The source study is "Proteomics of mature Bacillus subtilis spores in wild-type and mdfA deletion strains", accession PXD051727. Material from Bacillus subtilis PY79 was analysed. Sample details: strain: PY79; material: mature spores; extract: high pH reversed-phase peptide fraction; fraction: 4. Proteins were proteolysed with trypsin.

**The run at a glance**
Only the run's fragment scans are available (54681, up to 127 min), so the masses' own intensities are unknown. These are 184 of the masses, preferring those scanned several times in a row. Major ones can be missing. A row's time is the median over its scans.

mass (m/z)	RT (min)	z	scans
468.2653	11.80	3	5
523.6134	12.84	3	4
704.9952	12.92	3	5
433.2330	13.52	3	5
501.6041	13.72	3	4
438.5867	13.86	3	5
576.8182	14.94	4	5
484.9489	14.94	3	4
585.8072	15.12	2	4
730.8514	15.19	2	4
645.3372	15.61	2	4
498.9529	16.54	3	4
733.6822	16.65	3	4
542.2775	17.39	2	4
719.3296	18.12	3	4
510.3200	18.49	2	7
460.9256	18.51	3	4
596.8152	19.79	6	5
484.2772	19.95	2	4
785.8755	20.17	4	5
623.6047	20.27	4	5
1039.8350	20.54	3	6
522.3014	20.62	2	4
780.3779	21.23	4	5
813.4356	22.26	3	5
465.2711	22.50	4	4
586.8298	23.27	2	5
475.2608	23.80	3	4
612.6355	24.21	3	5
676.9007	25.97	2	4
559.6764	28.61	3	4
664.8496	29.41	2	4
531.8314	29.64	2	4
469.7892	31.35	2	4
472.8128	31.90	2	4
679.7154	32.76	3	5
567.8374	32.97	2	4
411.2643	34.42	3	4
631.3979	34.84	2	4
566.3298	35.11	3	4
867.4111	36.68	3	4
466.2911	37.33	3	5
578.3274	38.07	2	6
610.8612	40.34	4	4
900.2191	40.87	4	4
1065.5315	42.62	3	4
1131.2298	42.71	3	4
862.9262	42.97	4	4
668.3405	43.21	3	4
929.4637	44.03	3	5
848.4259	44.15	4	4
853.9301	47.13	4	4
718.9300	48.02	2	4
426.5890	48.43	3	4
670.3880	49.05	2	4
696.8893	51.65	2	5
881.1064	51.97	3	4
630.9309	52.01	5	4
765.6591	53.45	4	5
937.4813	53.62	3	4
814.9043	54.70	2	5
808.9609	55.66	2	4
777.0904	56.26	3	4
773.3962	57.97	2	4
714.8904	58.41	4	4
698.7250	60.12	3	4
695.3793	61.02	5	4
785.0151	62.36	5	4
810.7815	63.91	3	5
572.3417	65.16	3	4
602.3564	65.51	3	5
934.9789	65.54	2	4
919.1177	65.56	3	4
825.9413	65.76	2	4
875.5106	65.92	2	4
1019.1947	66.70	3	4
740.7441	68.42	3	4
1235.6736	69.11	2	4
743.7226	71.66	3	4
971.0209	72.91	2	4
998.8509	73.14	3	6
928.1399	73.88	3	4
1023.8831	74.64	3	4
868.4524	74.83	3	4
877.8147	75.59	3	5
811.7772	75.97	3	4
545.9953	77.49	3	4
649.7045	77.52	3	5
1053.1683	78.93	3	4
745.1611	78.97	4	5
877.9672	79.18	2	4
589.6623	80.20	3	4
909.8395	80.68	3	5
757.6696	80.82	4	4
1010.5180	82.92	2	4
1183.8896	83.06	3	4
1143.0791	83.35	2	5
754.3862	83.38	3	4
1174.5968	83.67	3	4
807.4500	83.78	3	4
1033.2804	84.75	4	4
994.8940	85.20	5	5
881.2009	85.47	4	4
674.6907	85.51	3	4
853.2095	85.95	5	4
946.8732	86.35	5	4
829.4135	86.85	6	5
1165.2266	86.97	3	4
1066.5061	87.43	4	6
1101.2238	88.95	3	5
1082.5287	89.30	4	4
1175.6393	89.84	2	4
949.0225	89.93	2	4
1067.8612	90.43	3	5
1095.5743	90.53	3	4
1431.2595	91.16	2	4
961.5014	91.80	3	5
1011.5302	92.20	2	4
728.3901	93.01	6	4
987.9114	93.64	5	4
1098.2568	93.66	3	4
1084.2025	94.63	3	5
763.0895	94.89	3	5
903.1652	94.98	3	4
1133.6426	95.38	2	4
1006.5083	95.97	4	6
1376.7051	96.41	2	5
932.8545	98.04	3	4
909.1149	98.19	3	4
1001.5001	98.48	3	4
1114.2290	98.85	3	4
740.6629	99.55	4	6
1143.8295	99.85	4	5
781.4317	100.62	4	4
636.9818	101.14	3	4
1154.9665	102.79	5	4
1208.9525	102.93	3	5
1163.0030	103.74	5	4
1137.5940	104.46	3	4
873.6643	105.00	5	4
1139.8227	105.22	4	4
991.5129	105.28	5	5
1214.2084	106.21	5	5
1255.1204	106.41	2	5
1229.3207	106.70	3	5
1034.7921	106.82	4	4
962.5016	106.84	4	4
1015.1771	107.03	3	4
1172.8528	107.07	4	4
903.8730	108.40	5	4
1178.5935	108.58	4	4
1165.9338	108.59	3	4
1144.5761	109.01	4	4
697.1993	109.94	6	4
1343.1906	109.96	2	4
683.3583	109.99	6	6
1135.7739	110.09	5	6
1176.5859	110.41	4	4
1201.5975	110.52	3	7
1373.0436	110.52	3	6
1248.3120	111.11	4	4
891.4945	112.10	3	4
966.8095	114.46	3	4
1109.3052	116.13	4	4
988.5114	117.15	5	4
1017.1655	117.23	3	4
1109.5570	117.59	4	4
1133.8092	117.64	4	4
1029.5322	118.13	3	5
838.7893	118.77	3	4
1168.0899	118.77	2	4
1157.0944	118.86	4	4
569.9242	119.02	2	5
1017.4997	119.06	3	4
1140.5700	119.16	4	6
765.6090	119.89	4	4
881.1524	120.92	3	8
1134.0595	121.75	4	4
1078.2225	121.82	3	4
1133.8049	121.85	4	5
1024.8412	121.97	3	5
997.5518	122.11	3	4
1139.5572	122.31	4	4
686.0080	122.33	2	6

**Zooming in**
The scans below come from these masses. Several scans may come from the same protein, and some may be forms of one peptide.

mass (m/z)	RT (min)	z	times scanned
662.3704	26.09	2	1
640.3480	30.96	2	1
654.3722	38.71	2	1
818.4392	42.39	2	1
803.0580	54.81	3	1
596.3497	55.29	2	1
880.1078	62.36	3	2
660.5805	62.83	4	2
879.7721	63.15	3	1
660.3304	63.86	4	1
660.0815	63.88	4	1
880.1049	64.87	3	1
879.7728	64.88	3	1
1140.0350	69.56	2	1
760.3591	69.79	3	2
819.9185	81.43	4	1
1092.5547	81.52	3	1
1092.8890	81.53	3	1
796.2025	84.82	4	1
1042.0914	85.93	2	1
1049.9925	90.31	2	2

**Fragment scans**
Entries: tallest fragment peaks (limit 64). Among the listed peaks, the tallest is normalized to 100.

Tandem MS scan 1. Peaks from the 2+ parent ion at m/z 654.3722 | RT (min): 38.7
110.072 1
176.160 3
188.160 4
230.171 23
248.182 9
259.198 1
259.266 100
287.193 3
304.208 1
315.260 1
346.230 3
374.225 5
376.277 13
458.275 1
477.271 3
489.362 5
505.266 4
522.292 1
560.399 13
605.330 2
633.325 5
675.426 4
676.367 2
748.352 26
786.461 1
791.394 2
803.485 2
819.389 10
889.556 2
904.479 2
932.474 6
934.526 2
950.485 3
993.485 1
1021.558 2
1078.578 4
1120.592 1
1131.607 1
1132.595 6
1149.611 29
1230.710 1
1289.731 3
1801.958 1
Candidate sequences:
  [TMT6plex]-GSMQDALK[TMT6plex] | 0.99
Source protein: Uncharacterized protein YurZ (yurZ, O32166)
Annotation: 230.171 is cleaved tag, 259.198 is a1, 287.193 is b1, 346.230 is a2, 374.225 is b2, 376.277 is y1, 477.271 is a3, 489.362 is y2, 505.266 is b3, 560.399 is y3, 605.330 is a4, 633.325 is b4, 675.426 is y4, 748.352 is b5, 786.461 is y5-NH3, 791.394 is a6, 803.485 is y5, 819.389 is b6, 904.479 is a7, 932.474 is b7, 934.526 is y6, 1021.558 is y7

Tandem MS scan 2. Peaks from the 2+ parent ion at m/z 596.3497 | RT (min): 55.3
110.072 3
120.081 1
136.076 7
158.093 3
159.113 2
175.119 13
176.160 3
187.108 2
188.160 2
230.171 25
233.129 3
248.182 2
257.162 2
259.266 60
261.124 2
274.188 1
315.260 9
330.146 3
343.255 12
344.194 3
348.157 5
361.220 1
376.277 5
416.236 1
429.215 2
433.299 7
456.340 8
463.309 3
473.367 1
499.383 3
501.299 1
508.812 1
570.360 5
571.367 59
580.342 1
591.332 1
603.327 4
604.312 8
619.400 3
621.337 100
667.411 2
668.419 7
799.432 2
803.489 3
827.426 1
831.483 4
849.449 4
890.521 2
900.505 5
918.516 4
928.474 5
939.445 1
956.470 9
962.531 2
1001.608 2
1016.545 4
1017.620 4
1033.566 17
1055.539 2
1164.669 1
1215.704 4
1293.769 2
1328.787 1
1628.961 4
Candidate sequences:
  [TMT6plex]-ILDPYSVR | 0.99
Source protein: Immunity protein YxxD (yxxD, P40737)
Annotation: 136.076 is Y immonium, 158.093 is y1-NH3, 159.113 is internal SV-CO, 175.119 is y1, 187.108 is internal SV, 230.171 is cleaved tag, 233.129 is internal PY-CO, 257.162 is y2-NH3, 261.124 is internal PY, 274.188 is y2, 315.260 is a1, 330.146 is internal PYS-H2O, 343.255 is b1, 344.194 is y3-NH3, 348.157 is internal PYS, 361.220 is y3, 456.340 is b2, 571.367 is b3, 603.327 is y5-H2O, 604.312 is y5-NH3, 621.337 is y5, 668.419 is b4, 803.489 is a5, 831.483 is b5, 849.449 is y7, 890.521 is a6, 900.505 is b6-H2O, 918.516 is b6

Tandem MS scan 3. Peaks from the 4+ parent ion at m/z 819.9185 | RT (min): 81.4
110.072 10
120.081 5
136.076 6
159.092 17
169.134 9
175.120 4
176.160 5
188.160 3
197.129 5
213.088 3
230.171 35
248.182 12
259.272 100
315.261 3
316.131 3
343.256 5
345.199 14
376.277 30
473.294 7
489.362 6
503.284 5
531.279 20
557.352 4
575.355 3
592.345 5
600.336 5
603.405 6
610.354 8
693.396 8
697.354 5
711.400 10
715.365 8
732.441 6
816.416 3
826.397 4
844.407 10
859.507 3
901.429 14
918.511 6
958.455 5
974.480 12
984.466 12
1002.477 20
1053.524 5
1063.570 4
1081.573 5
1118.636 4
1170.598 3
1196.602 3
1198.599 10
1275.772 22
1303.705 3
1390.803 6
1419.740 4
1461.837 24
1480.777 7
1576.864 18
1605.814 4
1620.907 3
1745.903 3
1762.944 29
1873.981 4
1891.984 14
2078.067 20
Candidate sequences:
  [TMT6plex]-DWPSEGTPVWEWDADK[TMT6plex]GEENIK[TMT6plex] with an M+1 precursor | 0.99
Source protein: Lactate utilization protein C (lutC, O32259)
Annotation: 159.092 is W immonium, 169.134 is internal PV-CO, 197.129 is internal PV, 230.171 is cleaved tag, 316.131 is internal WE, 345.199 is b1, 376.277 is y1, 473.294 is internal DK[TMT6plex], 489.362 is y2, 503.284 is a2, 531.279 is b2, 600.336 is a3, 603.405 is y3, 697.354 is b4-H2O, 715.365 is b4, 732.441 is y4, 816.416 is a5, 826.397 is b5-H2O, 844.407 is b5, 901.429 is b6, 918.511 is y6, 974.480 is a7, 984.466 is b7-H2O, 1002.477 is b7, 1170.598 is a9, 1198.599 is b9, 1275.772 is y7, 1390.803 is y8, 1461.837 is y9, 1576.864 is y10, 1745.903 is y11-NH3, 1762.944 is y11, 1873.981 is y12-H2O, 1891.984 is y12, 2078.067 is y13

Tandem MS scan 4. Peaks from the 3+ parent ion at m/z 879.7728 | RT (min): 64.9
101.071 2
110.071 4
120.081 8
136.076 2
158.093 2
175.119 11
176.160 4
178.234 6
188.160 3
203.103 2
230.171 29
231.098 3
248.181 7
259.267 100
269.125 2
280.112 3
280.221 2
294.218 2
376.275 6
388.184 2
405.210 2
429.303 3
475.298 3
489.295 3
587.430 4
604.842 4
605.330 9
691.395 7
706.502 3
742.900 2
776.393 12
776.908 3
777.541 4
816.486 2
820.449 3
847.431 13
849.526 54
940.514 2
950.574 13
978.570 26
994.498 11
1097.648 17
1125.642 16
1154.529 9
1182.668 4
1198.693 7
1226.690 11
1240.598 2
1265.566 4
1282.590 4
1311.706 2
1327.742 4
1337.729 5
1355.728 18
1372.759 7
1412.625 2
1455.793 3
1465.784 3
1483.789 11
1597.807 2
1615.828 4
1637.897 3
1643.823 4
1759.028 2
Candidate sequences:
  [TMT6plex]-K[TMT6plex]FN[Deamidated]EFTEQC[Carbamidomethyl]FAGNSLTER | 0.99
Source protein: Uncharacterized protein YurZ (yurZ, O32166)
Annotation: 101.071 is Q immonium, 120.081 is F immonium, 158.093 is y1-NH3, 175.119 is y1, 203.103 is internal TE-CO, 230.171 is cleaved tag, 231.098 is internal TE, 294.218 is b1(2+), 388.184 is y3-NH3, 405.210 is y3, 587.430 is b1, 604.842 is b6-H2O(2+), 605.330 is y5, 706.502 is a2, 776.393 is y7, 847.431 is y8, 849.526 is b3, 950.574 is a4, 978.570 is b4, 994.498 is y9, 1097.648 is a5, 1125.642 is b5, 1154.529 is y10, 1198.693 is a6, 1226.690 is b6, 1265.566 is y11-NH3, 1282.590 is y11, 1327.742 is a7, 1337.729 is b7-H2O, 1355.728 is b7, 1455.793 is a8, 1465.784 is b8-H2O, 1483.789 is b8, 1615.828 is a9, 1643.823 is b9

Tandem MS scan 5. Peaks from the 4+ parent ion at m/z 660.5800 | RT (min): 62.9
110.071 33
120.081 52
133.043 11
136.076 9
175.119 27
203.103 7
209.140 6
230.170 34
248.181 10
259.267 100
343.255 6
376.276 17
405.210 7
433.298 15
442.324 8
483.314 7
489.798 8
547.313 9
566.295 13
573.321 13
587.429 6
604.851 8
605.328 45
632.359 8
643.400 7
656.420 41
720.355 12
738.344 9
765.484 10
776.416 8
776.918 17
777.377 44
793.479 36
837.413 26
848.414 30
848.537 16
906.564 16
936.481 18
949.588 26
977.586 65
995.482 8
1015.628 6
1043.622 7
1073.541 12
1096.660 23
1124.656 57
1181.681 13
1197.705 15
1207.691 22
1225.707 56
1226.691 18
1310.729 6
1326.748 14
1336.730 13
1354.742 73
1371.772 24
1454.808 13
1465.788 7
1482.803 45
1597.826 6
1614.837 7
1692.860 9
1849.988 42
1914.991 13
Candidate sequences:
  [TMT6plex]-K[TMT6plex]FNEFTEQC[Carbamidomethyl]FAGN[Deamidated]SLTER with an M+2 precursor | 0.90
Source protein: Uncharacterized protein YurZ (yurZ, O32166)
Annotation: 120.081 is F immonium, 133.043 is C(cam) immonium, 175.119 is y1, 230.170 is cleaved tag, 405.210 is y3, 587.429 is b1, 605.328 is y5, 720.355 is y6, 777.377 is y7, 848.414 is y8, 848.537 is b3, 949.588 is a4, 977.586 is b4, 995.482 is y9, 1096.660 is a5, 1124.656 is b5, 1197.705 is a6, 1207.691 is b6-H2O, 1225.707 is b6, 1326.748 is a7, 1336.730 is b7-H2O, 1354.742 is b7, 1454.808 is a8, 1465.788 is b8-NH3, 1482.803 is b8

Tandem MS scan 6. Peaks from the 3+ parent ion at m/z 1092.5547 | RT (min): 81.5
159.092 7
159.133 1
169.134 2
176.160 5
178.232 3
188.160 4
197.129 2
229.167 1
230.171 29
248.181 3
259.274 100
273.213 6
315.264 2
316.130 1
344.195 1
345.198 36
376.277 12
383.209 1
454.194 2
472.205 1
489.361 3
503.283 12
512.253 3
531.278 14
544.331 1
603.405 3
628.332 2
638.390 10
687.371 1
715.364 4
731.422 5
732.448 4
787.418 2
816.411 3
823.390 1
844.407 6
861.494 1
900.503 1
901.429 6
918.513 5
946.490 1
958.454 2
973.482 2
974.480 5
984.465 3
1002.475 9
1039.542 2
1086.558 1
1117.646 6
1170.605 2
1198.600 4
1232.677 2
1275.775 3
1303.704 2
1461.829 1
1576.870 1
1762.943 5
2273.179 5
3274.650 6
Candidate sequences:
  [TMT6plex]-DWPSEGTPVWEWDADK[TMT6plex]GEENIK[TMT6plex] | 0.99
Source protein: Lactate utilization protein C (lutC, O32259)
Annotation: 159.092 is W immonium, 169.134 is internal PV-CO, 197.129 is internal PV, 230.171 is cleaved tag, 316.130 is internal WE, 345.198 is b1, 376.277 is y1, 383.209 is internal PVW, 472.205 is internal PSEGT, 489.361 is y2, 503.283 is a2, 512.253 is internal PVWE, 531.278 is b2, 544.331 is internal ADK[TMT6plex], 603.405 is y3, 628.332 is b3, 638.390 is y7(2+), 687.371 is a4, 715.364 is b4, 731.422 is y9(2+), 732.448 is y4, 816.411 is a5, 844.407 is b5, 861.494 is y5, 900.503 is y6-H2O, 901.429 is b6, 918.513 is y6, 946.490 is y12(2+), 974.480 is a7, 984.465 is b7-H2O, 1002.475 is b7, 1039.542 is y13(2+), 1086.558 is prec-H2O(3+), 1170.605 is a9, 1198.600 is b9, 1275.775 is y7, 1461.829 is y9, 1576.870 is y10, 1762.943 is y11

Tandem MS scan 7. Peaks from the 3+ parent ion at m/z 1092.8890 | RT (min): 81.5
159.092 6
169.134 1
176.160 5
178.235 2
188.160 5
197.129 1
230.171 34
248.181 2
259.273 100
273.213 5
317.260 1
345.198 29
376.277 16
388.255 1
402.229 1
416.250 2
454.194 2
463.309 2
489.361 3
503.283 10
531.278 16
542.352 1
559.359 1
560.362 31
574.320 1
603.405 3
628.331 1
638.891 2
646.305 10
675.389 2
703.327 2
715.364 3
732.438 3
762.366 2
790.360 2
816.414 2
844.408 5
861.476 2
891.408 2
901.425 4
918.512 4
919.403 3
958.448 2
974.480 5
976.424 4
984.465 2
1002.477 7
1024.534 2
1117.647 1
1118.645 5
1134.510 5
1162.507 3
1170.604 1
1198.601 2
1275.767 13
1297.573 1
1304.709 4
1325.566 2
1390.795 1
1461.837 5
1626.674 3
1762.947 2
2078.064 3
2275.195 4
Candidate sequences:
  [TMT6plex]-DWPSEGTPVWEWDADK[TMT6plex]GEENIK[TMT6plex] with an M+1 precursor | 0.99
Source protein: Lactate utilization protein C (lutC, O32259)
Annotation: 159.092 is W immonium, 230.171 is cleaved tag, 345.198 is b1, 376.277 is y1, 489.361 is y2, 503.283 is a2, 531.278 is b2, 603.405 is y3, 628.331 is b3, 715.364 is b4, 816.414 is a5, 844.408 is b5, 901.425 is b6, 918.512 is y6, 974.480 is a7, 984.465 is b7-H2O, 1002.477 is b7, 1170.604 is a9, 1198.601 is b9, 1275.767 is y7, 1390.795 is y8, 1461.837 is y9, 1762.947 is y11, 2078.064 is y13

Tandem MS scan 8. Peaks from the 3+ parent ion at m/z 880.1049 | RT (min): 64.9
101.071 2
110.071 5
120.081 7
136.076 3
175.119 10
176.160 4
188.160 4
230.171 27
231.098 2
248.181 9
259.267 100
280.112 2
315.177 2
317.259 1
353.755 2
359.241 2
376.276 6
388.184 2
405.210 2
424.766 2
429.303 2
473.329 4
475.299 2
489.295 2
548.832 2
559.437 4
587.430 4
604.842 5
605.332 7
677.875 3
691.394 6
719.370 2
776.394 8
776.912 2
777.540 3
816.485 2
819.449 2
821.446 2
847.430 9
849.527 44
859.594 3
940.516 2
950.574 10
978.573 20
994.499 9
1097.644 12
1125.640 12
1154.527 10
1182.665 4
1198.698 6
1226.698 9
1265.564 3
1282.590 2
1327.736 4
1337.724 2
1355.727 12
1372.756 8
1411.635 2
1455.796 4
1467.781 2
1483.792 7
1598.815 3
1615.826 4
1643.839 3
Candidate sequences:
  [TMT6plex]-K[TMT6plex]FN[Deamidated]EFTEQC[Carbamidomethyl]FAGNSLTER with an M+1 precursor | 0.90
Source protein: Uncharacterized protein YurZ (yurZ, O32166)
Annotation: 101.071 is Q immonium, 120.081 is F immonium, 175.119 is y1, 230.171 is cleaved tag, 231.098 is internal TE, 359.241 is b2-NH3(2+), 388.184 is y3-NH3, 405.210 is y3, 559.437 is a1, 587.430 is b1, 604.842 is b6-H2O(2+), 605.332 is y5, 719.370 is y6, 776.394 is y7, 847.430 is y8, 849.527 is b3, 950.574 is a4, 978.573 is b4, 994.499 is y9, 1097.644 is a5, 1125.640 is b5, 1154.527 is y10, 1198.698 is a6, 1226.698 is b6, 1265.564 is y11-NH3, 1282.590 is y11, 1327.736 is a7, 1337.724 is b7-H2O, 1355.727 is b7, 1411.635 is y12, 1455.796 is a8, 1483.792 is b8, 1615.826 is a9, 1643.839 is b9

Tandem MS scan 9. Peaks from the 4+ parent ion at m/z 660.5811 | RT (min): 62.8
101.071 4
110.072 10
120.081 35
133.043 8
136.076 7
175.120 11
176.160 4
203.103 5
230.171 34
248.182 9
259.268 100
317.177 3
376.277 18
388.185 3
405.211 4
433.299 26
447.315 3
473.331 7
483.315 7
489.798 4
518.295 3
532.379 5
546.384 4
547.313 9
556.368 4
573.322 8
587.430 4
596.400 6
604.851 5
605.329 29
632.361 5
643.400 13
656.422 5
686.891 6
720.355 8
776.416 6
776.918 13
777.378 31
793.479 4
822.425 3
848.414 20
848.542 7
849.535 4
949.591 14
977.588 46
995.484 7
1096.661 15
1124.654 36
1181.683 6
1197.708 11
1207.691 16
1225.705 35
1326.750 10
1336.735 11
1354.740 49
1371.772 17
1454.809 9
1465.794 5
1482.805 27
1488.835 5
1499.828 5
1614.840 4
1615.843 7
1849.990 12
Candidate sequences:
  [TMT6plex]-K[TMT6plex]FNEFTEQC[Carbamidomethyl]FAGN[Deamidated]SLTER with an M+2 precursor | 0.90
Source protein: Uncharacterized protein YurZ (yurZ, O32166)
Annotation: 101.071 is Q immonium, 120.081 is F immonium, 133.043 is C(cam) immonium, 175.120 is y1, 230.171 is cleaved tag, 388.185 is y3-NH3, 405.211 is y3, 518.295 is y4, 587.430 is b1, 605.329 is y5, 720.355 is y6, 777.378 is y7, 848.414 is y8, 848.542 is b3, 949.591 is a4, 977.588 is b4, 995.484 is y9, 1096.661 is a5, 1124.654 is b5, 1197.708 is a6, 1207.691 is b6-H2O, 1225.705 is b6, 1326.750 is a7, 1336.735 is b7-H2O, 1354.740 is b7, 1454.809 is a8, 1482.805 is b8

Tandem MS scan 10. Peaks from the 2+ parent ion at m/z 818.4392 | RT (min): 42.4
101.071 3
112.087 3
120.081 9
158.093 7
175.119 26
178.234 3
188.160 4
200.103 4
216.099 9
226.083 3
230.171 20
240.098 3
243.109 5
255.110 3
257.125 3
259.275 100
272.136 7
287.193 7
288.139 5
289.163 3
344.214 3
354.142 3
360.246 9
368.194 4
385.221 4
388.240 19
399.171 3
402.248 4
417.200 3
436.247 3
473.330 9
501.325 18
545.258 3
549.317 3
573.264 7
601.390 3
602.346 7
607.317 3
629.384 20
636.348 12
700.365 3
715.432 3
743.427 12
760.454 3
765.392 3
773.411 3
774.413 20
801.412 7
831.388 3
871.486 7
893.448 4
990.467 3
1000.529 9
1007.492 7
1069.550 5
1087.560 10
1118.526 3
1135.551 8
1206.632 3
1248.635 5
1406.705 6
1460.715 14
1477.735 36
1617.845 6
Candidate sequences:
  [TMT6plex]-GTIQNQESFLNR | 0.99
Source protein: Lactate utilization protein C (lutC, O32259)
Annotation: 101.071 is Q immonium, 112.087 is R-NH3 immonium, 120.081 is F immonium, 158.093 is y1-NH3, 175.119 is y1, 230.171 is cleaved tag, 243.109 is internal QN, 272.136 is y2-NH3, 287.193 is b1, 289.163 is y2, 360.246 is a2, 385.221 is y3-NH3, 388.240 is b2, 402.248 is y3, 473.330 is a3, 501.325 is b3, 549.317 is y4, 601.390 is a4, 629.384 is b4, 636.348 is y5, 715.432 is a5, 743.427 is b5, 765.392 is y6, 871.486 is b6, 893.448 is y7, 990.467 is y8-NH3, 1000.529 is b7, 1007.492 is y8, 1069.550 is b8-H2O, 1087.560 is b8, 1118.526 is y9-NH3, 1135.551 is y9, 1248.635 is y10

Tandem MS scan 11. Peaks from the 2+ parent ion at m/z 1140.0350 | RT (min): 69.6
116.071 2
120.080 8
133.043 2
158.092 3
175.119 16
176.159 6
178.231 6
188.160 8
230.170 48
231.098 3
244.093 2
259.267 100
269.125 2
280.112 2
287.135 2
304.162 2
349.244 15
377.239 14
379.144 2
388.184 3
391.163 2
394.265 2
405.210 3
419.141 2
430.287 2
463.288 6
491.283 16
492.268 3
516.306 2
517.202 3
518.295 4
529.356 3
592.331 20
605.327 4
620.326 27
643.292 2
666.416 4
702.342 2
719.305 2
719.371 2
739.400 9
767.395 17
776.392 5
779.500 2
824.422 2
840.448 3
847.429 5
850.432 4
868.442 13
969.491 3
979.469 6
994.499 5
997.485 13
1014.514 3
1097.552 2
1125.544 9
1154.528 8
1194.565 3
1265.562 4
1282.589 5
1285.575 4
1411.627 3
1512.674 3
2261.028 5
Compared with scan 4, this peptide measures about 358.24 Da lighter. Recurring here: scan 4's y1, y3, y5, y7, y8, y9, y10 and y11. Moved by the same mass: that scan's b3 to 491.283 (b2 here), b4 to 620.326 (b3 here), b5 to 767.395 (b4 here), b6 to 868.442 (b5 here), b7 to 997.485 (b6 here).
Candidate sequences:
  [TMT6plex]-FNEFTEQC[Carbamidomethyl]FAGNSLTER | 0.99
Source protein: Uncharacterized protein YurZ (yurZ, O32166)
Annotation: 120.080 is F immonium, 133.043 is C(cam) immonium, 158.092 is y1-NH3, 175.119 is y1, 230.170 is cleaved tag, 231.098 is internal TE, 244.093 is internal NE, 287.135 is y2-NH3, 304.162 is y2, 349.244 is a1, 377.239 is b1, 379.144 is internal C[Carbamidomethyl]FA, 388.184 is y3-NH3, 391.163 is internal NEF, 405.210 is y3, 463.288 is a2, 491.283 is b2, 518.295 is y4, 592.331 is a3, 605.327 is y5, 620.326 is b3, 702.342 is y6-NH3, 719.371 is y6, 739.400 is a4, 767.395 is b4, 776.392 is y7, 840.448 is a5, 847.429 is y8, 850.432 is b5-H2O, 868.442 is b5, 969.491 is a6, 979.469 is b6-H2O, 994.499 is y9, 997.485 is b6, 1097.552 is a7, 1125.544 is b7, 1154.528 is y10, 1265.562 is y11-NH3, 1282.589 is y11, 1285.575 is b8, 1411.627 is y12, 1512.674 is y13

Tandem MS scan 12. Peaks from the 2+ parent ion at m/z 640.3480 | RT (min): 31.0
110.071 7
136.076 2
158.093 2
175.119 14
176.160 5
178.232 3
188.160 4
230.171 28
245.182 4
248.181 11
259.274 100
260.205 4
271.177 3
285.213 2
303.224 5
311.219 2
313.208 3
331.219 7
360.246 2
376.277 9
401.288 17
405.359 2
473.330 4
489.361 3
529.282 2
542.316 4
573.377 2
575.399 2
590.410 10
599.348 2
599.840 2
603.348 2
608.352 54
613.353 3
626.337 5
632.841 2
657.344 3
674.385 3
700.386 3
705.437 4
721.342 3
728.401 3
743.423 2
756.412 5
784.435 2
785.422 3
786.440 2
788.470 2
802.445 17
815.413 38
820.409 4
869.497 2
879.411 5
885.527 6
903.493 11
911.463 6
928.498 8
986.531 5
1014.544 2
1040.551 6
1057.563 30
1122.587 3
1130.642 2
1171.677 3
Candidate sequences:
  [TMT6plex]-M[Oxidation]TQASDIIR | 0.99
Source protein: Lactate utilization protein C (lutC, O32259)
Annotation: 158.093 is y1-NH3, 175.119 is y1, 230.171 is cleaved tag, 271.177 is y2-NH3, 401.288 is y3, 542.316 is b3-CH4SO, 603.348 is y5, 608.352 is prec-CH4SO(2+), 613.353 is b4-CH4SO, 674.385 is y6, 700.386 is b5-CH4SO, 784.435 is y7-H2O, 785.422 is y7-NH3, 802.445 is y7, 815.413 is b6-CH4SO, 879.411 is b6, 903.493 is y8, 928.498 is b7-CH4SO

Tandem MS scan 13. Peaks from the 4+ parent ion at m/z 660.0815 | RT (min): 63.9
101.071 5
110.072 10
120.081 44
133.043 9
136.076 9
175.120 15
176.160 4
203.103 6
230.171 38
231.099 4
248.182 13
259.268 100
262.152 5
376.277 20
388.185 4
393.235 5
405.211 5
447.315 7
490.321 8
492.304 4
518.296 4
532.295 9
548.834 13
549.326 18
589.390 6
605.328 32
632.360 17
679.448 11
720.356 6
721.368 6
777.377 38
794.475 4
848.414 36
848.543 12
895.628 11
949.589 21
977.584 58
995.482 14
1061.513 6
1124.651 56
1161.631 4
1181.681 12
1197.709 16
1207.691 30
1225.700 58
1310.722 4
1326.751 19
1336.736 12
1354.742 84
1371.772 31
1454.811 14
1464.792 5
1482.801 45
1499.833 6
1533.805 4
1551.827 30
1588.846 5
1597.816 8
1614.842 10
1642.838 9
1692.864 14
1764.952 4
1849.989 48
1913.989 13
The same neutral mass as scan 4, in a different charge state. A modification may sit on another residue here, which would move the fragments between the two sites. The peaks in common include scan 4's y1, y3 and y5.
Candidate sequences:
  [TMT6plex]-K[TMT6plex]FNEFTEQC[Carbamidomethyl]FAGN[Deamidated]SLTER | 0.99
Source protein: Uncharacterized protein YurZ (yurZ, O32166)
Annotation: 101.071 is Q immonium, 120.081 is F immonium, 133.043 is C(cam) immonium, 175.120 is y1, 203.103 is internal TE-CO, 230.171 is cleaved tag, 231.099 is internal TE, 388.185 is y3-NH3, 405.211 is y3, 518.296 is y4, 605.328 is y5, 720.356 is y6, 777.377 is y7, 848.414 is y8, 848.543 is b3, 949.589 is a4, 977.584 is b4, 995.482 is y9, 1124.651 is b5, 1197.709 is a6, 1207.691 is b6-H2O, 1225.700 is b6, 1326.751 is a7, 1336.736 is b7-H2O, 1354.742 is b7, 1454.811 is a8, 1464.792 is b8-H2O, 1482.801 is b8, 1614.842 is a9, 1642.838 is b9

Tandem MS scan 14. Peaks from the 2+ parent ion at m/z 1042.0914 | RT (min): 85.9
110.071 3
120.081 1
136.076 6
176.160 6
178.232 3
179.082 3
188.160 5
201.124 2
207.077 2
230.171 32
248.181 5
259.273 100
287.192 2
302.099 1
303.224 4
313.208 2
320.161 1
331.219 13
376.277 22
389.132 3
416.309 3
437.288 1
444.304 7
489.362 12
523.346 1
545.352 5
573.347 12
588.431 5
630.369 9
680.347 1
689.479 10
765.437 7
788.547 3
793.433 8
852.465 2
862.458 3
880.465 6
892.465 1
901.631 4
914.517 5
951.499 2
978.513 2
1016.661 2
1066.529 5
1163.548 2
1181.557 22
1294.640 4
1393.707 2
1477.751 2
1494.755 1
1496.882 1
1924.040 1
Candidate sequences:
  [TMT6plex]-TLEGYSADDLVTVLK[TMT6plex] with an M+1 precursor | 0.99
Source protein: Lactate utilization protein C (lutC, O32259)
Annotation: 136.076 is Y immonium, 201.124 is internal VT, 230.171 is cleaved tag, 302.099 is internal ADD, 303.224 is a1, 331.219 is b1, 376.277 is y1, 389.132 is internal SADD, 416.309 is a2, 444.304 is b2, 489.362 is y2, 545.352 is a3, 573.347 is b3, 588.431 is y3, 630.369 is b4, 689.479 is y4, 765.437 is a5, 788.547 is y5, 793.433 is b5, 852.465 is a6, 862.458 is b6-H2O, 880.465 is b6, 901.631 is y6, 951.499 is b7, 1016.661 is y7, 1066.529 is b8, 1163.548 is b9-H2O, 1181.557 is b9, 1294.640 is b10, 1393.707 is b11, 1494.755 is b12

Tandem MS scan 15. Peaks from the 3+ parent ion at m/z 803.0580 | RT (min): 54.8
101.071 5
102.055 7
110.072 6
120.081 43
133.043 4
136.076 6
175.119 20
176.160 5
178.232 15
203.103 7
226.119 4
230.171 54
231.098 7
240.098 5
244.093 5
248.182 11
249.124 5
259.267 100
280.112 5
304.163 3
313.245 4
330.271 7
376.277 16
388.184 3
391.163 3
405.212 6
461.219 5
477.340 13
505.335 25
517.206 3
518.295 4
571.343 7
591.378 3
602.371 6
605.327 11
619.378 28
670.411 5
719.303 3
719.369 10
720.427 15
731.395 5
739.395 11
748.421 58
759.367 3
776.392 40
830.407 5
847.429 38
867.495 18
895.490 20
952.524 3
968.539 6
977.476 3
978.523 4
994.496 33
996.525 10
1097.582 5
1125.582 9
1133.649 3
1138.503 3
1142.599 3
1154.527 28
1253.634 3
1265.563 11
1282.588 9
Against scan 11, the neutral mass is about 128.10 Da heavier. Recurring here: that scan's y4, y5, y6, y7, y8, y9, y10 and y11. Shifted by that mass: that scan's b1 to 505.335 (b2 here), b2 to 619.378 (b3 here), b3 to 748.421 (b4 here), b4 to 895.490 (b5 here), b6 to 1125.582 (b7 here).
Candidate sequences:
  K[TMT6plex]FNEFTEQC[Carbamidomethyl]FAGNSLTER | 0.98
Source protein: Uncharacterized protein YurZ (yurZ, O32166)
Annotation: 101.071 is Q immonium, 102.055 is E immonium, 120.081 is F immonium, 133.043 is C(cam) immonium, 175.119 is y1, 203.103 is internal TE-CO, 230.171 is cleaved tag, 231.098 is internal TE, 244.093 is internal NE, 249.124 is internal FT, 304.163 is y2, 330.271 is a1, 388.184 is y3-NH3, 391.163 is internal FNE, 405.212 is y3, 477.340 is a2, 505.335 is b2, 518.295 is y4, 591.378 is a3, 605.327 is y5, 619.378 is b3, 719.369 is y6, 720.427 is a4, 731.395 is b4-NH3, 748.421 is b4, 759.367 is y7-NH3, 776.392 is y7, 830.407 is y8-NH3, 847.429 is y8, 867.495 is a5, 895.490 is b5, 977.476 is y9-NH3, 978.523 is b6-H2O, 994.496 is y9, 1097.582 is a7, 1125.582 is b7, 1154.527 is y10, 1253.634 is b8, 1265.563 is y11-NH3, 1282.588 is y11

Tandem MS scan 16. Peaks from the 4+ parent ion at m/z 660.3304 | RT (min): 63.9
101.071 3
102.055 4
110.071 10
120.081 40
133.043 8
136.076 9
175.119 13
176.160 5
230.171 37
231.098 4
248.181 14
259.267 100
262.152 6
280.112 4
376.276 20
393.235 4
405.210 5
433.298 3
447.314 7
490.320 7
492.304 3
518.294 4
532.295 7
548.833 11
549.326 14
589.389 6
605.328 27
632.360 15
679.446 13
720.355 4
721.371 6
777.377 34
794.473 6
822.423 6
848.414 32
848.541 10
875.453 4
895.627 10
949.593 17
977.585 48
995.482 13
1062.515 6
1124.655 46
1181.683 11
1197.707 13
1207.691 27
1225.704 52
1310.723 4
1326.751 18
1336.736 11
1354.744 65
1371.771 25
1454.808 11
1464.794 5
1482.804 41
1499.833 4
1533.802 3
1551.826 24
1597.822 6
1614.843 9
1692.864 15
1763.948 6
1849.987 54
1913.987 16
Candidate sequences:
  [TMT6plex]-K[TMT6plex]FNEFTEQC[Carbamidomethyl]FAGN[Deamidated]SLTER with an M+1 precursor | 0.90
Source protein: Uncharacterized protein YurZ (yurZ, O32166)
Annotation: 101.071 is Q immonium, 102.055 is E immonium, 120.081 is F immonium, 133.043 is C(cam) immonium, 175.119 is y1, 230.171 is cleaved tag, 231.098 is internal TE, 405.210 is y3, 518.294 is y4, 605.328 is y5, 720.355 is y6, 777.377 is y7, 848.414 is y8, 848.541 is b3, 949.593 is a4, 977.585 is b4, 995.482 is y9, 1124.655 is b5, 1197.707 is a6, 1207.691 is b6-H2O, 1225.704 is b6, 1326.751 is a7, 1336.736 is b7-H2O, 1354.744 is b7, 1454.808 is a8, 1464.794 is b8-H2O, 1482.804 is b8

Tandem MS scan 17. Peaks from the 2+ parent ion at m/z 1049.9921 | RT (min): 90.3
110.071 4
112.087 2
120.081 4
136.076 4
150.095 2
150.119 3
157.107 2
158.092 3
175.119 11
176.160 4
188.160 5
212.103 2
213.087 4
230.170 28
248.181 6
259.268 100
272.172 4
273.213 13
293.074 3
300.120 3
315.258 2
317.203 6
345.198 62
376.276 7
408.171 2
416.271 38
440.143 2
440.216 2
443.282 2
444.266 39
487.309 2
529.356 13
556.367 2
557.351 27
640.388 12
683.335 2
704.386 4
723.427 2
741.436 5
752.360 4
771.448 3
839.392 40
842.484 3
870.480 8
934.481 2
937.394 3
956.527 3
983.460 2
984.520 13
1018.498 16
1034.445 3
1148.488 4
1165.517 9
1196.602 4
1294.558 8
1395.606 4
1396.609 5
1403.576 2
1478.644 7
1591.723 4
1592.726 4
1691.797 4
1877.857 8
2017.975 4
Candidate sequences: no reliable match

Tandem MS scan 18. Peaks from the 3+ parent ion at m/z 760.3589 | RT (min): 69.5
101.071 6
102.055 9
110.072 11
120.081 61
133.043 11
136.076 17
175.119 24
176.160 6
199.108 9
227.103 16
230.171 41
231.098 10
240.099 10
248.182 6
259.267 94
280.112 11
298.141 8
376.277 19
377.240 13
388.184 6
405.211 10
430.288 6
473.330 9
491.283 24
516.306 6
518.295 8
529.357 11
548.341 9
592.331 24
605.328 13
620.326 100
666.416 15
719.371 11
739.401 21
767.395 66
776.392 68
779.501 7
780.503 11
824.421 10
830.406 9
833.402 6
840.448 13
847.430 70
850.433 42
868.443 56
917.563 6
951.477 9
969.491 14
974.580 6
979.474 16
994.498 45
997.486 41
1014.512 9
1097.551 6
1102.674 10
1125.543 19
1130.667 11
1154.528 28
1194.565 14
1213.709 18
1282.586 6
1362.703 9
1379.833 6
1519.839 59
Same neutral mass as scan 11, in a different charge state and at about the same time. Shared peaks include that scan's y4, y5, y6, y7, y8, y9, y10 and y11.
Candidate sequences:
  [TMT6plex]-FNEFTEQC[Carbamidomethyl]FAGNSLTER | 0.99
Source protein: Uncharacterized protein YurZ (yurZ, O32166)
Annotation: 101.071 is Q immonium, 102.055 is E immonium, 120.081 is F immonium, 133.043 is C(cam) immonium, 175.119 is y1, 230.171 is cleaved tag, 231.098 is internal TE, 377.240 is b1, 388.184 is y3-NH3, 405.211 is y3, 491.283 is b2, 518.295 is y4, 592.331 is a3, 605.328 is y5, 620.326 is b3, 719.371 is y6, 739.401 is a4, 767.395 is b4, 776.392 is y7, 830.406 is y8-NH3, 840.448 is a5, 847.430 is y8, 850.433 is b5-H2O, 868.443 is b5, 969.491 is a6, 979.474 is b6-H2O, 994.498 is y9, 997.486 is b6, 1097.551 is a7, 1125.543 is b7, 1154.528 is y10, 1282.586 is y11

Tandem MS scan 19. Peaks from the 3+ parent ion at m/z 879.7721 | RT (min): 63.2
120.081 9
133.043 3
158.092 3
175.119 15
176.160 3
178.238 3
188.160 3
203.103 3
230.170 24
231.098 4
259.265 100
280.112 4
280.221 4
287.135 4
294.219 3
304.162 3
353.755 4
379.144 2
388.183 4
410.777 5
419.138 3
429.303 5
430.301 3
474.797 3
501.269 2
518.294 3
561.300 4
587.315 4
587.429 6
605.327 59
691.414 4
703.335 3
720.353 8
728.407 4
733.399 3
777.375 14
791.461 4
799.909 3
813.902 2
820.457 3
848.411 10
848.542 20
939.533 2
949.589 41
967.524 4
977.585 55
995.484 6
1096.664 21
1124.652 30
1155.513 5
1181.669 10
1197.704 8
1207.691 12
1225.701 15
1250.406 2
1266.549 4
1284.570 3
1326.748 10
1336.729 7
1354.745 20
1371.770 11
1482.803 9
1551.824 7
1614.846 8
The same precursor as scan 4, but 2 min earlier. A modification may sit on another residue here, which would move the fragments between the two sites. Shared peaks include that scan's b1, b1(2+), y1 and y5.
Candidate sequences:
  [TMT6plex]-K[TMT6plex]FNEFTEQC[Carbamidomethyl]FAGN[Deamidated]SLTER | 0.99
Source protein: Uncharacterized protein YurZ (yurZ, O32166)
Annotation: 120.081 is F immonium, 133.043 is C(cam) immonium, 158.092 is y1-NH3, 175.119 is y1, 203.103 is internal TE-CO, 230.170 is cleaved tag, 231.098 is internal TE, 287.135 is y2-NH3, 294.219 is b1(2+), 304.162 is y2, 379.144 is internal C[Carbamidomethyl]FA, 388.183 is y3-NH3, 501.269 is y4-NH3, 518.294 is y4, 587.315 is y5-H2O, 587.429 is b1, 605.327 is y5, 720.353 is y6, 733.399 is b8-NH3(2+), 777.375 is y7, 848.411 is y8, 848.542 is b3, 949.589 is a4, 977.585 is b4, 995.484 is y9, 1096.664 is a5, 1124.652 is b5, 1155.513 is y10, 1197.704 is a6, 1207.691 is b6-H2O, 1225.701 is b6, 1266.549 is y11-NH3, 1326.748 is a7, 1336.729 is b7-H2O, 1354.745 is b7, 1482.803 is b8

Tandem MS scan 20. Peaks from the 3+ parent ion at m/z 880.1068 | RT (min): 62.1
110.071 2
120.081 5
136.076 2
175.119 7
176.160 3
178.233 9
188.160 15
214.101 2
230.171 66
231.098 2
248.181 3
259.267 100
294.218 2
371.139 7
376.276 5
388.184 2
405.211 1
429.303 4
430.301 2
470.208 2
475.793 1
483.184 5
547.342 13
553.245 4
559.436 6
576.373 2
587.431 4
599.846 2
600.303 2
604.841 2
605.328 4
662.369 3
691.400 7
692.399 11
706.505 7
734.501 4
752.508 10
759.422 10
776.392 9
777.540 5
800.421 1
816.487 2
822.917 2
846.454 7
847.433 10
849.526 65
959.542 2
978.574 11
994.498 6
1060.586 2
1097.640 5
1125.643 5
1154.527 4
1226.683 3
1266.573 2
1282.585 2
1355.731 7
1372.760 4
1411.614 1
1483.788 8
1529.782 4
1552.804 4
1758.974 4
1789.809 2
Candidate sequences:
  [TMT6plex]-K[TMT6plex]FN[Deamidated]EFTEQC[Carbamidomethyl]FAGNSLTER with an M+1 precursor | 0.90
Source protein: Uncharacterized protein YurZ (yurZ, O32166)
Annotation: 120.081 is F immonium, 175.119 is y1, 230.171 is cleaved tag, 294.218 is b1(2+), 388.184 is y3-NH3, 405.211 is y3, 559.436 is a1, 587.431 is b1, 604.841 is b6-H2O(2+), 605.328 is y5, 706.505 is a2, 734.501 is b2, 776.392 is y7, 847.433 is y8, 849.526 is b3, 978.574 is b4, 994.498 is y9, 1097.640 is a5, 1125.643 is b5, 1154.527 is y10, 1226.683 is b6, 1282.585 is y11, 1355.731 is b7, 1483.788 is b8

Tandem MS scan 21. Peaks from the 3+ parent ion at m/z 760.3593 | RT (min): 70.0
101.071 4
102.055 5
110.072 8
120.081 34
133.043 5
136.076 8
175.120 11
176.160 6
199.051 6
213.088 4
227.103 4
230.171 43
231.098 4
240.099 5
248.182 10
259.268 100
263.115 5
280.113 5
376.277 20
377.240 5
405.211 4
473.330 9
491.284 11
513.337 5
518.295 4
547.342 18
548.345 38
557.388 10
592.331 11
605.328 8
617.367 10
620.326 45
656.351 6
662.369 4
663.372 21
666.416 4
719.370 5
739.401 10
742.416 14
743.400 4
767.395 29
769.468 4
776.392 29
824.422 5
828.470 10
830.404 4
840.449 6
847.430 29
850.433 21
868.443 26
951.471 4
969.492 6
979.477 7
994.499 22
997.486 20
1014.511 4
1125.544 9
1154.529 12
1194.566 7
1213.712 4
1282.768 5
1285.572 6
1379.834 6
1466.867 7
The same neutral mass as scan 11, in a different charge state and at about the same time. Shared peaks include scan 11's y3, y4, y5, y6, y7, y8, y9 and y10.
Candidate sequences:
  [TMT6plex]-FNEFTEQC[Carbamidomethyl]FAGNSLTER | 0.99
Source protein: Uncharacterized protein YurZ (yurZ, O32166)
Annotation: 101.071 is Q immonium, 102.055 is E immonium, 120.081 is F immonium, 133.043 is C(cam) immonium, 175.120 is y1, 213.088 is internal TE-H2O, 230.171 is cleaved tag, 231.098 is internal TE, 377.240 is b1, 405.211 is y3, 491.284 is b2, 518.295 is y4, 592.331 is a3, 605.328 is y5, 620.326 is b3, 719.370 is y6, 739.401 is a4, 767.395 is b4, 776.392 is y7, 830.404 is y8-NH3, 840.449 is a5, 847.430 is y8, 850.433 is b5-H2O, 868.443 is b5, 969.492 is a6, 979.477 is b6-H2O, 994.499 is y9, 997.486 is b6, 1125.544 is b7, 1154.529 is y10, 1285.572 is b8

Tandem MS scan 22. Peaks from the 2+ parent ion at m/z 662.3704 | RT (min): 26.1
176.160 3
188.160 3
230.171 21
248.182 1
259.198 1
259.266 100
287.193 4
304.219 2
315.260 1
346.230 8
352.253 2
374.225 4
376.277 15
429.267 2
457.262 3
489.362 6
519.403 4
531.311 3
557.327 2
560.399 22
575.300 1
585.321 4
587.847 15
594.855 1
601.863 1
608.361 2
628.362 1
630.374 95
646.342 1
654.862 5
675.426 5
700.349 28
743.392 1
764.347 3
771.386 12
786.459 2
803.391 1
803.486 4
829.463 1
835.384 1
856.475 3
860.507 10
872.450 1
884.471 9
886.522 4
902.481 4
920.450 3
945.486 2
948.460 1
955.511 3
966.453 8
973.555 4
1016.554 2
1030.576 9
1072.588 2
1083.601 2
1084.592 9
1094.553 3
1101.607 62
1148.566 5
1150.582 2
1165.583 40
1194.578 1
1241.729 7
Relative to scan 1, the neutral mass is about 16.00 Da heavier. Shared peaks include that scan's b1, b2, y1, y2, y3, y4 and y5. Moved by the same mass: scan 1's b5 to 764.347, b6 to 835.384.
Candidate sequences:
  [TMT6plex]-GSM[Oxidation]QDALK[TMT6plex] | 0.90
Source protein: Uncharacterized protein YurZ (yurZ, O32166)
Annotation: 230.171 is cleaved tag, 259.198 is a1, 287.193 is b1, 346.230 is a2, 374.225 is b2, 376.277 is y1, 457.262 is b3-CH4SO, 489.362 is y2, 560.399 is y3, 585.321 is b4-CH4SO, 630.374 is prec-CH4SO(2+), 675.426 is y4, 700.349 is b5-CH4SO, 764.347 is b5, 771.386 is b6-CH4SO, 786.459 is y5-NH3, 803.486 is y5, 835.384 is b6, 884.471 is b7-CH4SO, 886.522 is y6-CH4SO, 973.555 is y7-CH4SO

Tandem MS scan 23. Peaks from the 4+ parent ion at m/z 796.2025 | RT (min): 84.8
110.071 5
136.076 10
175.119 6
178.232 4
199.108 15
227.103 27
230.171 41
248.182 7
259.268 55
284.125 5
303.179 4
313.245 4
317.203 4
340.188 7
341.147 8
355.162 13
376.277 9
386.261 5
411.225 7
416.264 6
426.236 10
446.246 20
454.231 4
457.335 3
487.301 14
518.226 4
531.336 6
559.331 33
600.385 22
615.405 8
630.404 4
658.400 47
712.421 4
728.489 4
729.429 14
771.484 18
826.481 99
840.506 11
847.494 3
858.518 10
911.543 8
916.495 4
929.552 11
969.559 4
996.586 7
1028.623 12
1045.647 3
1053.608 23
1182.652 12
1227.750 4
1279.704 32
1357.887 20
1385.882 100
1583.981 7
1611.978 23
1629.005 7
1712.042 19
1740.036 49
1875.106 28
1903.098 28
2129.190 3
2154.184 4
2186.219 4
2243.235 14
Candidate sequences:
  [TMT6plex]-SEIVISAVK[TMT6plex]PEQYPEGGLPEIALAGR | 0.99
Source protein: Probable GTP-binding protein EngB (engB, P38424)
Annotation: 136.076 is Y immonium, 175.119 is y1, 199.108 is internal PE-CO, 227.103 is internal PE, 230.171 is cleaved tag, 284.125 is internal PEG, 303.179 is y3, 317.203 is b1, 340.188 is internal LPE, 341.147 is internal PEGG, 355.162 is internal PEQ, 411.225 is internal PEIA, 416.264 is y4, 446.246 is b2, 454.231 is internal PEGGL, 457.335 is internal VK[TMT6plex], 487.301 is y5, 518.226 is internal PEQY, 531.336 is a3, 559.331 is b3, 600.385 is y6, 615.405 is internal SAVK[TMT6plex], 630.404 is a4, 658.400 is b4, 712.421 is internal K[TMT6plex]PEQ, 729.429 is y7, 771.484 is b5, 826.481 is y8, 840.506 is b6-H2O, 858.518 is b6, 911.543 is b7-H2O, 929.552 is b7, 996.586 is y10, 1028.623 is b8, 1053.608 is y11, 1182.652 is y12, 1279.704 is y13, 1357.887 is a9, 1385.882 is b9, 1583.981 is a11, 1611.978 is b11, 1712.042 is a12, 1740.036 is b12, 1875.106 is a13, 1903.098 is b13, 2129.190 is b15, 2154.184 is y18, 2186.219 is b16, 2243.235 is b17

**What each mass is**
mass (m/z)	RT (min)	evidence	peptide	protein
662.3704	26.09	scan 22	[TMT6plex]-GSM[Oxidation]QDALK[TMT6plex]	yurZ
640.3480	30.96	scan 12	[TMT6plex]-M[Oxidation]TQASDIIR	lutC
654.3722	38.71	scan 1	[TMT6plex]-GSMQDALK[TMT6plex]	yurZ
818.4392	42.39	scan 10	[TMT6plex]-GTIQNQESFLNR	lutC
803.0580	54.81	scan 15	K[TMT6plex]FNEFTEQC[Carbamidomethyl]FAGNSLTER	yurZ
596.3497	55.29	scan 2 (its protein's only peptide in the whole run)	[TMT6plex]-ILDPYSVR	yxxD (rests on one peptide)
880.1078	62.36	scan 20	[TMT6plex]-K[TMT6plex]FN[Deamidated]EFTEQC[Carbamidomethyl]FAGNSLTER with an M+1 precursor	yurZ
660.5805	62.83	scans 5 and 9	[TMT6plex]-K[TMT6plex]FNEFTEQC[Carbamidomethyl]FAGN[Deamidated]SLTER with an M+2 precursor	yurZ
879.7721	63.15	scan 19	[TMT6plex]-K[TMT6plex]FNEFTEQC[Carbamidomethyl]FAGN[Deamidated]SLTER	yurZ
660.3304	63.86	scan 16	[TMT6plex]-K[TMT6plex]FNEFTEQC[Carbamidomethyl]FAGN[Deamidated]SLTER with an M+1 precursor	yurZ
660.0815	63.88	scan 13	[TMT6plex]-K[TMT6plex]FNEFTEQC[Carbamidomethyl]FAGN[Deamidated]SLTER	yurZ
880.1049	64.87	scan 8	[TMT6plex]-K[TMT6plex]FN[Deamidated]EFTEQC[Carbamidomethyl]FAGNSLTER with an M+1 precursor	yurZ
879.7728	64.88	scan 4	[TMT6plex]-K[TMT6plex]FN[Deamidated]EFTEQC[Carbamidomethyl]FAGNSLTER	yurZ
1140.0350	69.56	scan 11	[TMT6plex]-FNEFTEQC[Carbamidomethyl]FAGNSLTER	yurZ
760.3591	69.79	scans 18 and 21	[TMT6plex]-FNEFTEQC[Carbamidomethyl]FAGNSLTER	yurZ
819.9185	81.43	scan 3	[TMT6plex]-DWPSEGTPVWEWDADK[TMT6plex]GEENIK[TMT6plex] with an M+1 precursor	lutC
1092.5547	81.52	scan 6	[TMT6plex]-DWPSEGTPVWEWDADK[TMT6plex]GEENIK[TMT6plex]	lutC
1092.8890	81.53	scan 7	[TMT6plex]-DWPSEGTPVWEWDADK[TMT6plex]GEENIK[TMT6plex] with an M+1 precursor	lutC
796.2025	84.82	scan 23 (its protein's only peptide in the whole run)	[TMT6plex]-SEIVISAVK[TMT6plex]PEQYPEGGLPEIALAGR	engB (rests on one peptide)
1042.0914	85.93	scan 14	[TMT6plex]-TLEGYSADDLVTVLK[TMT6plex] with an M+1 precursor	lutC
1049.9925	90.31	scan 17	unknown	-

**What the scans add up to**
- Scans 1, 4, 5, 8, 9, 11, 13, 15, 16, 18, 19, 20, 21 and 22: 3 peptides of Uncharacterized protein YurZ (yurZ, O32166). These scans cover residues 11-18 and 37-54 of its 125 residues.
- Scans 3, 6, 7, 10, 12 and 14: 4 peptides of Lactate utilization protein C (lutC, O32259). These scans cover residues 4-15, 42-56, 110-131 and 185-193 of its 240 residues.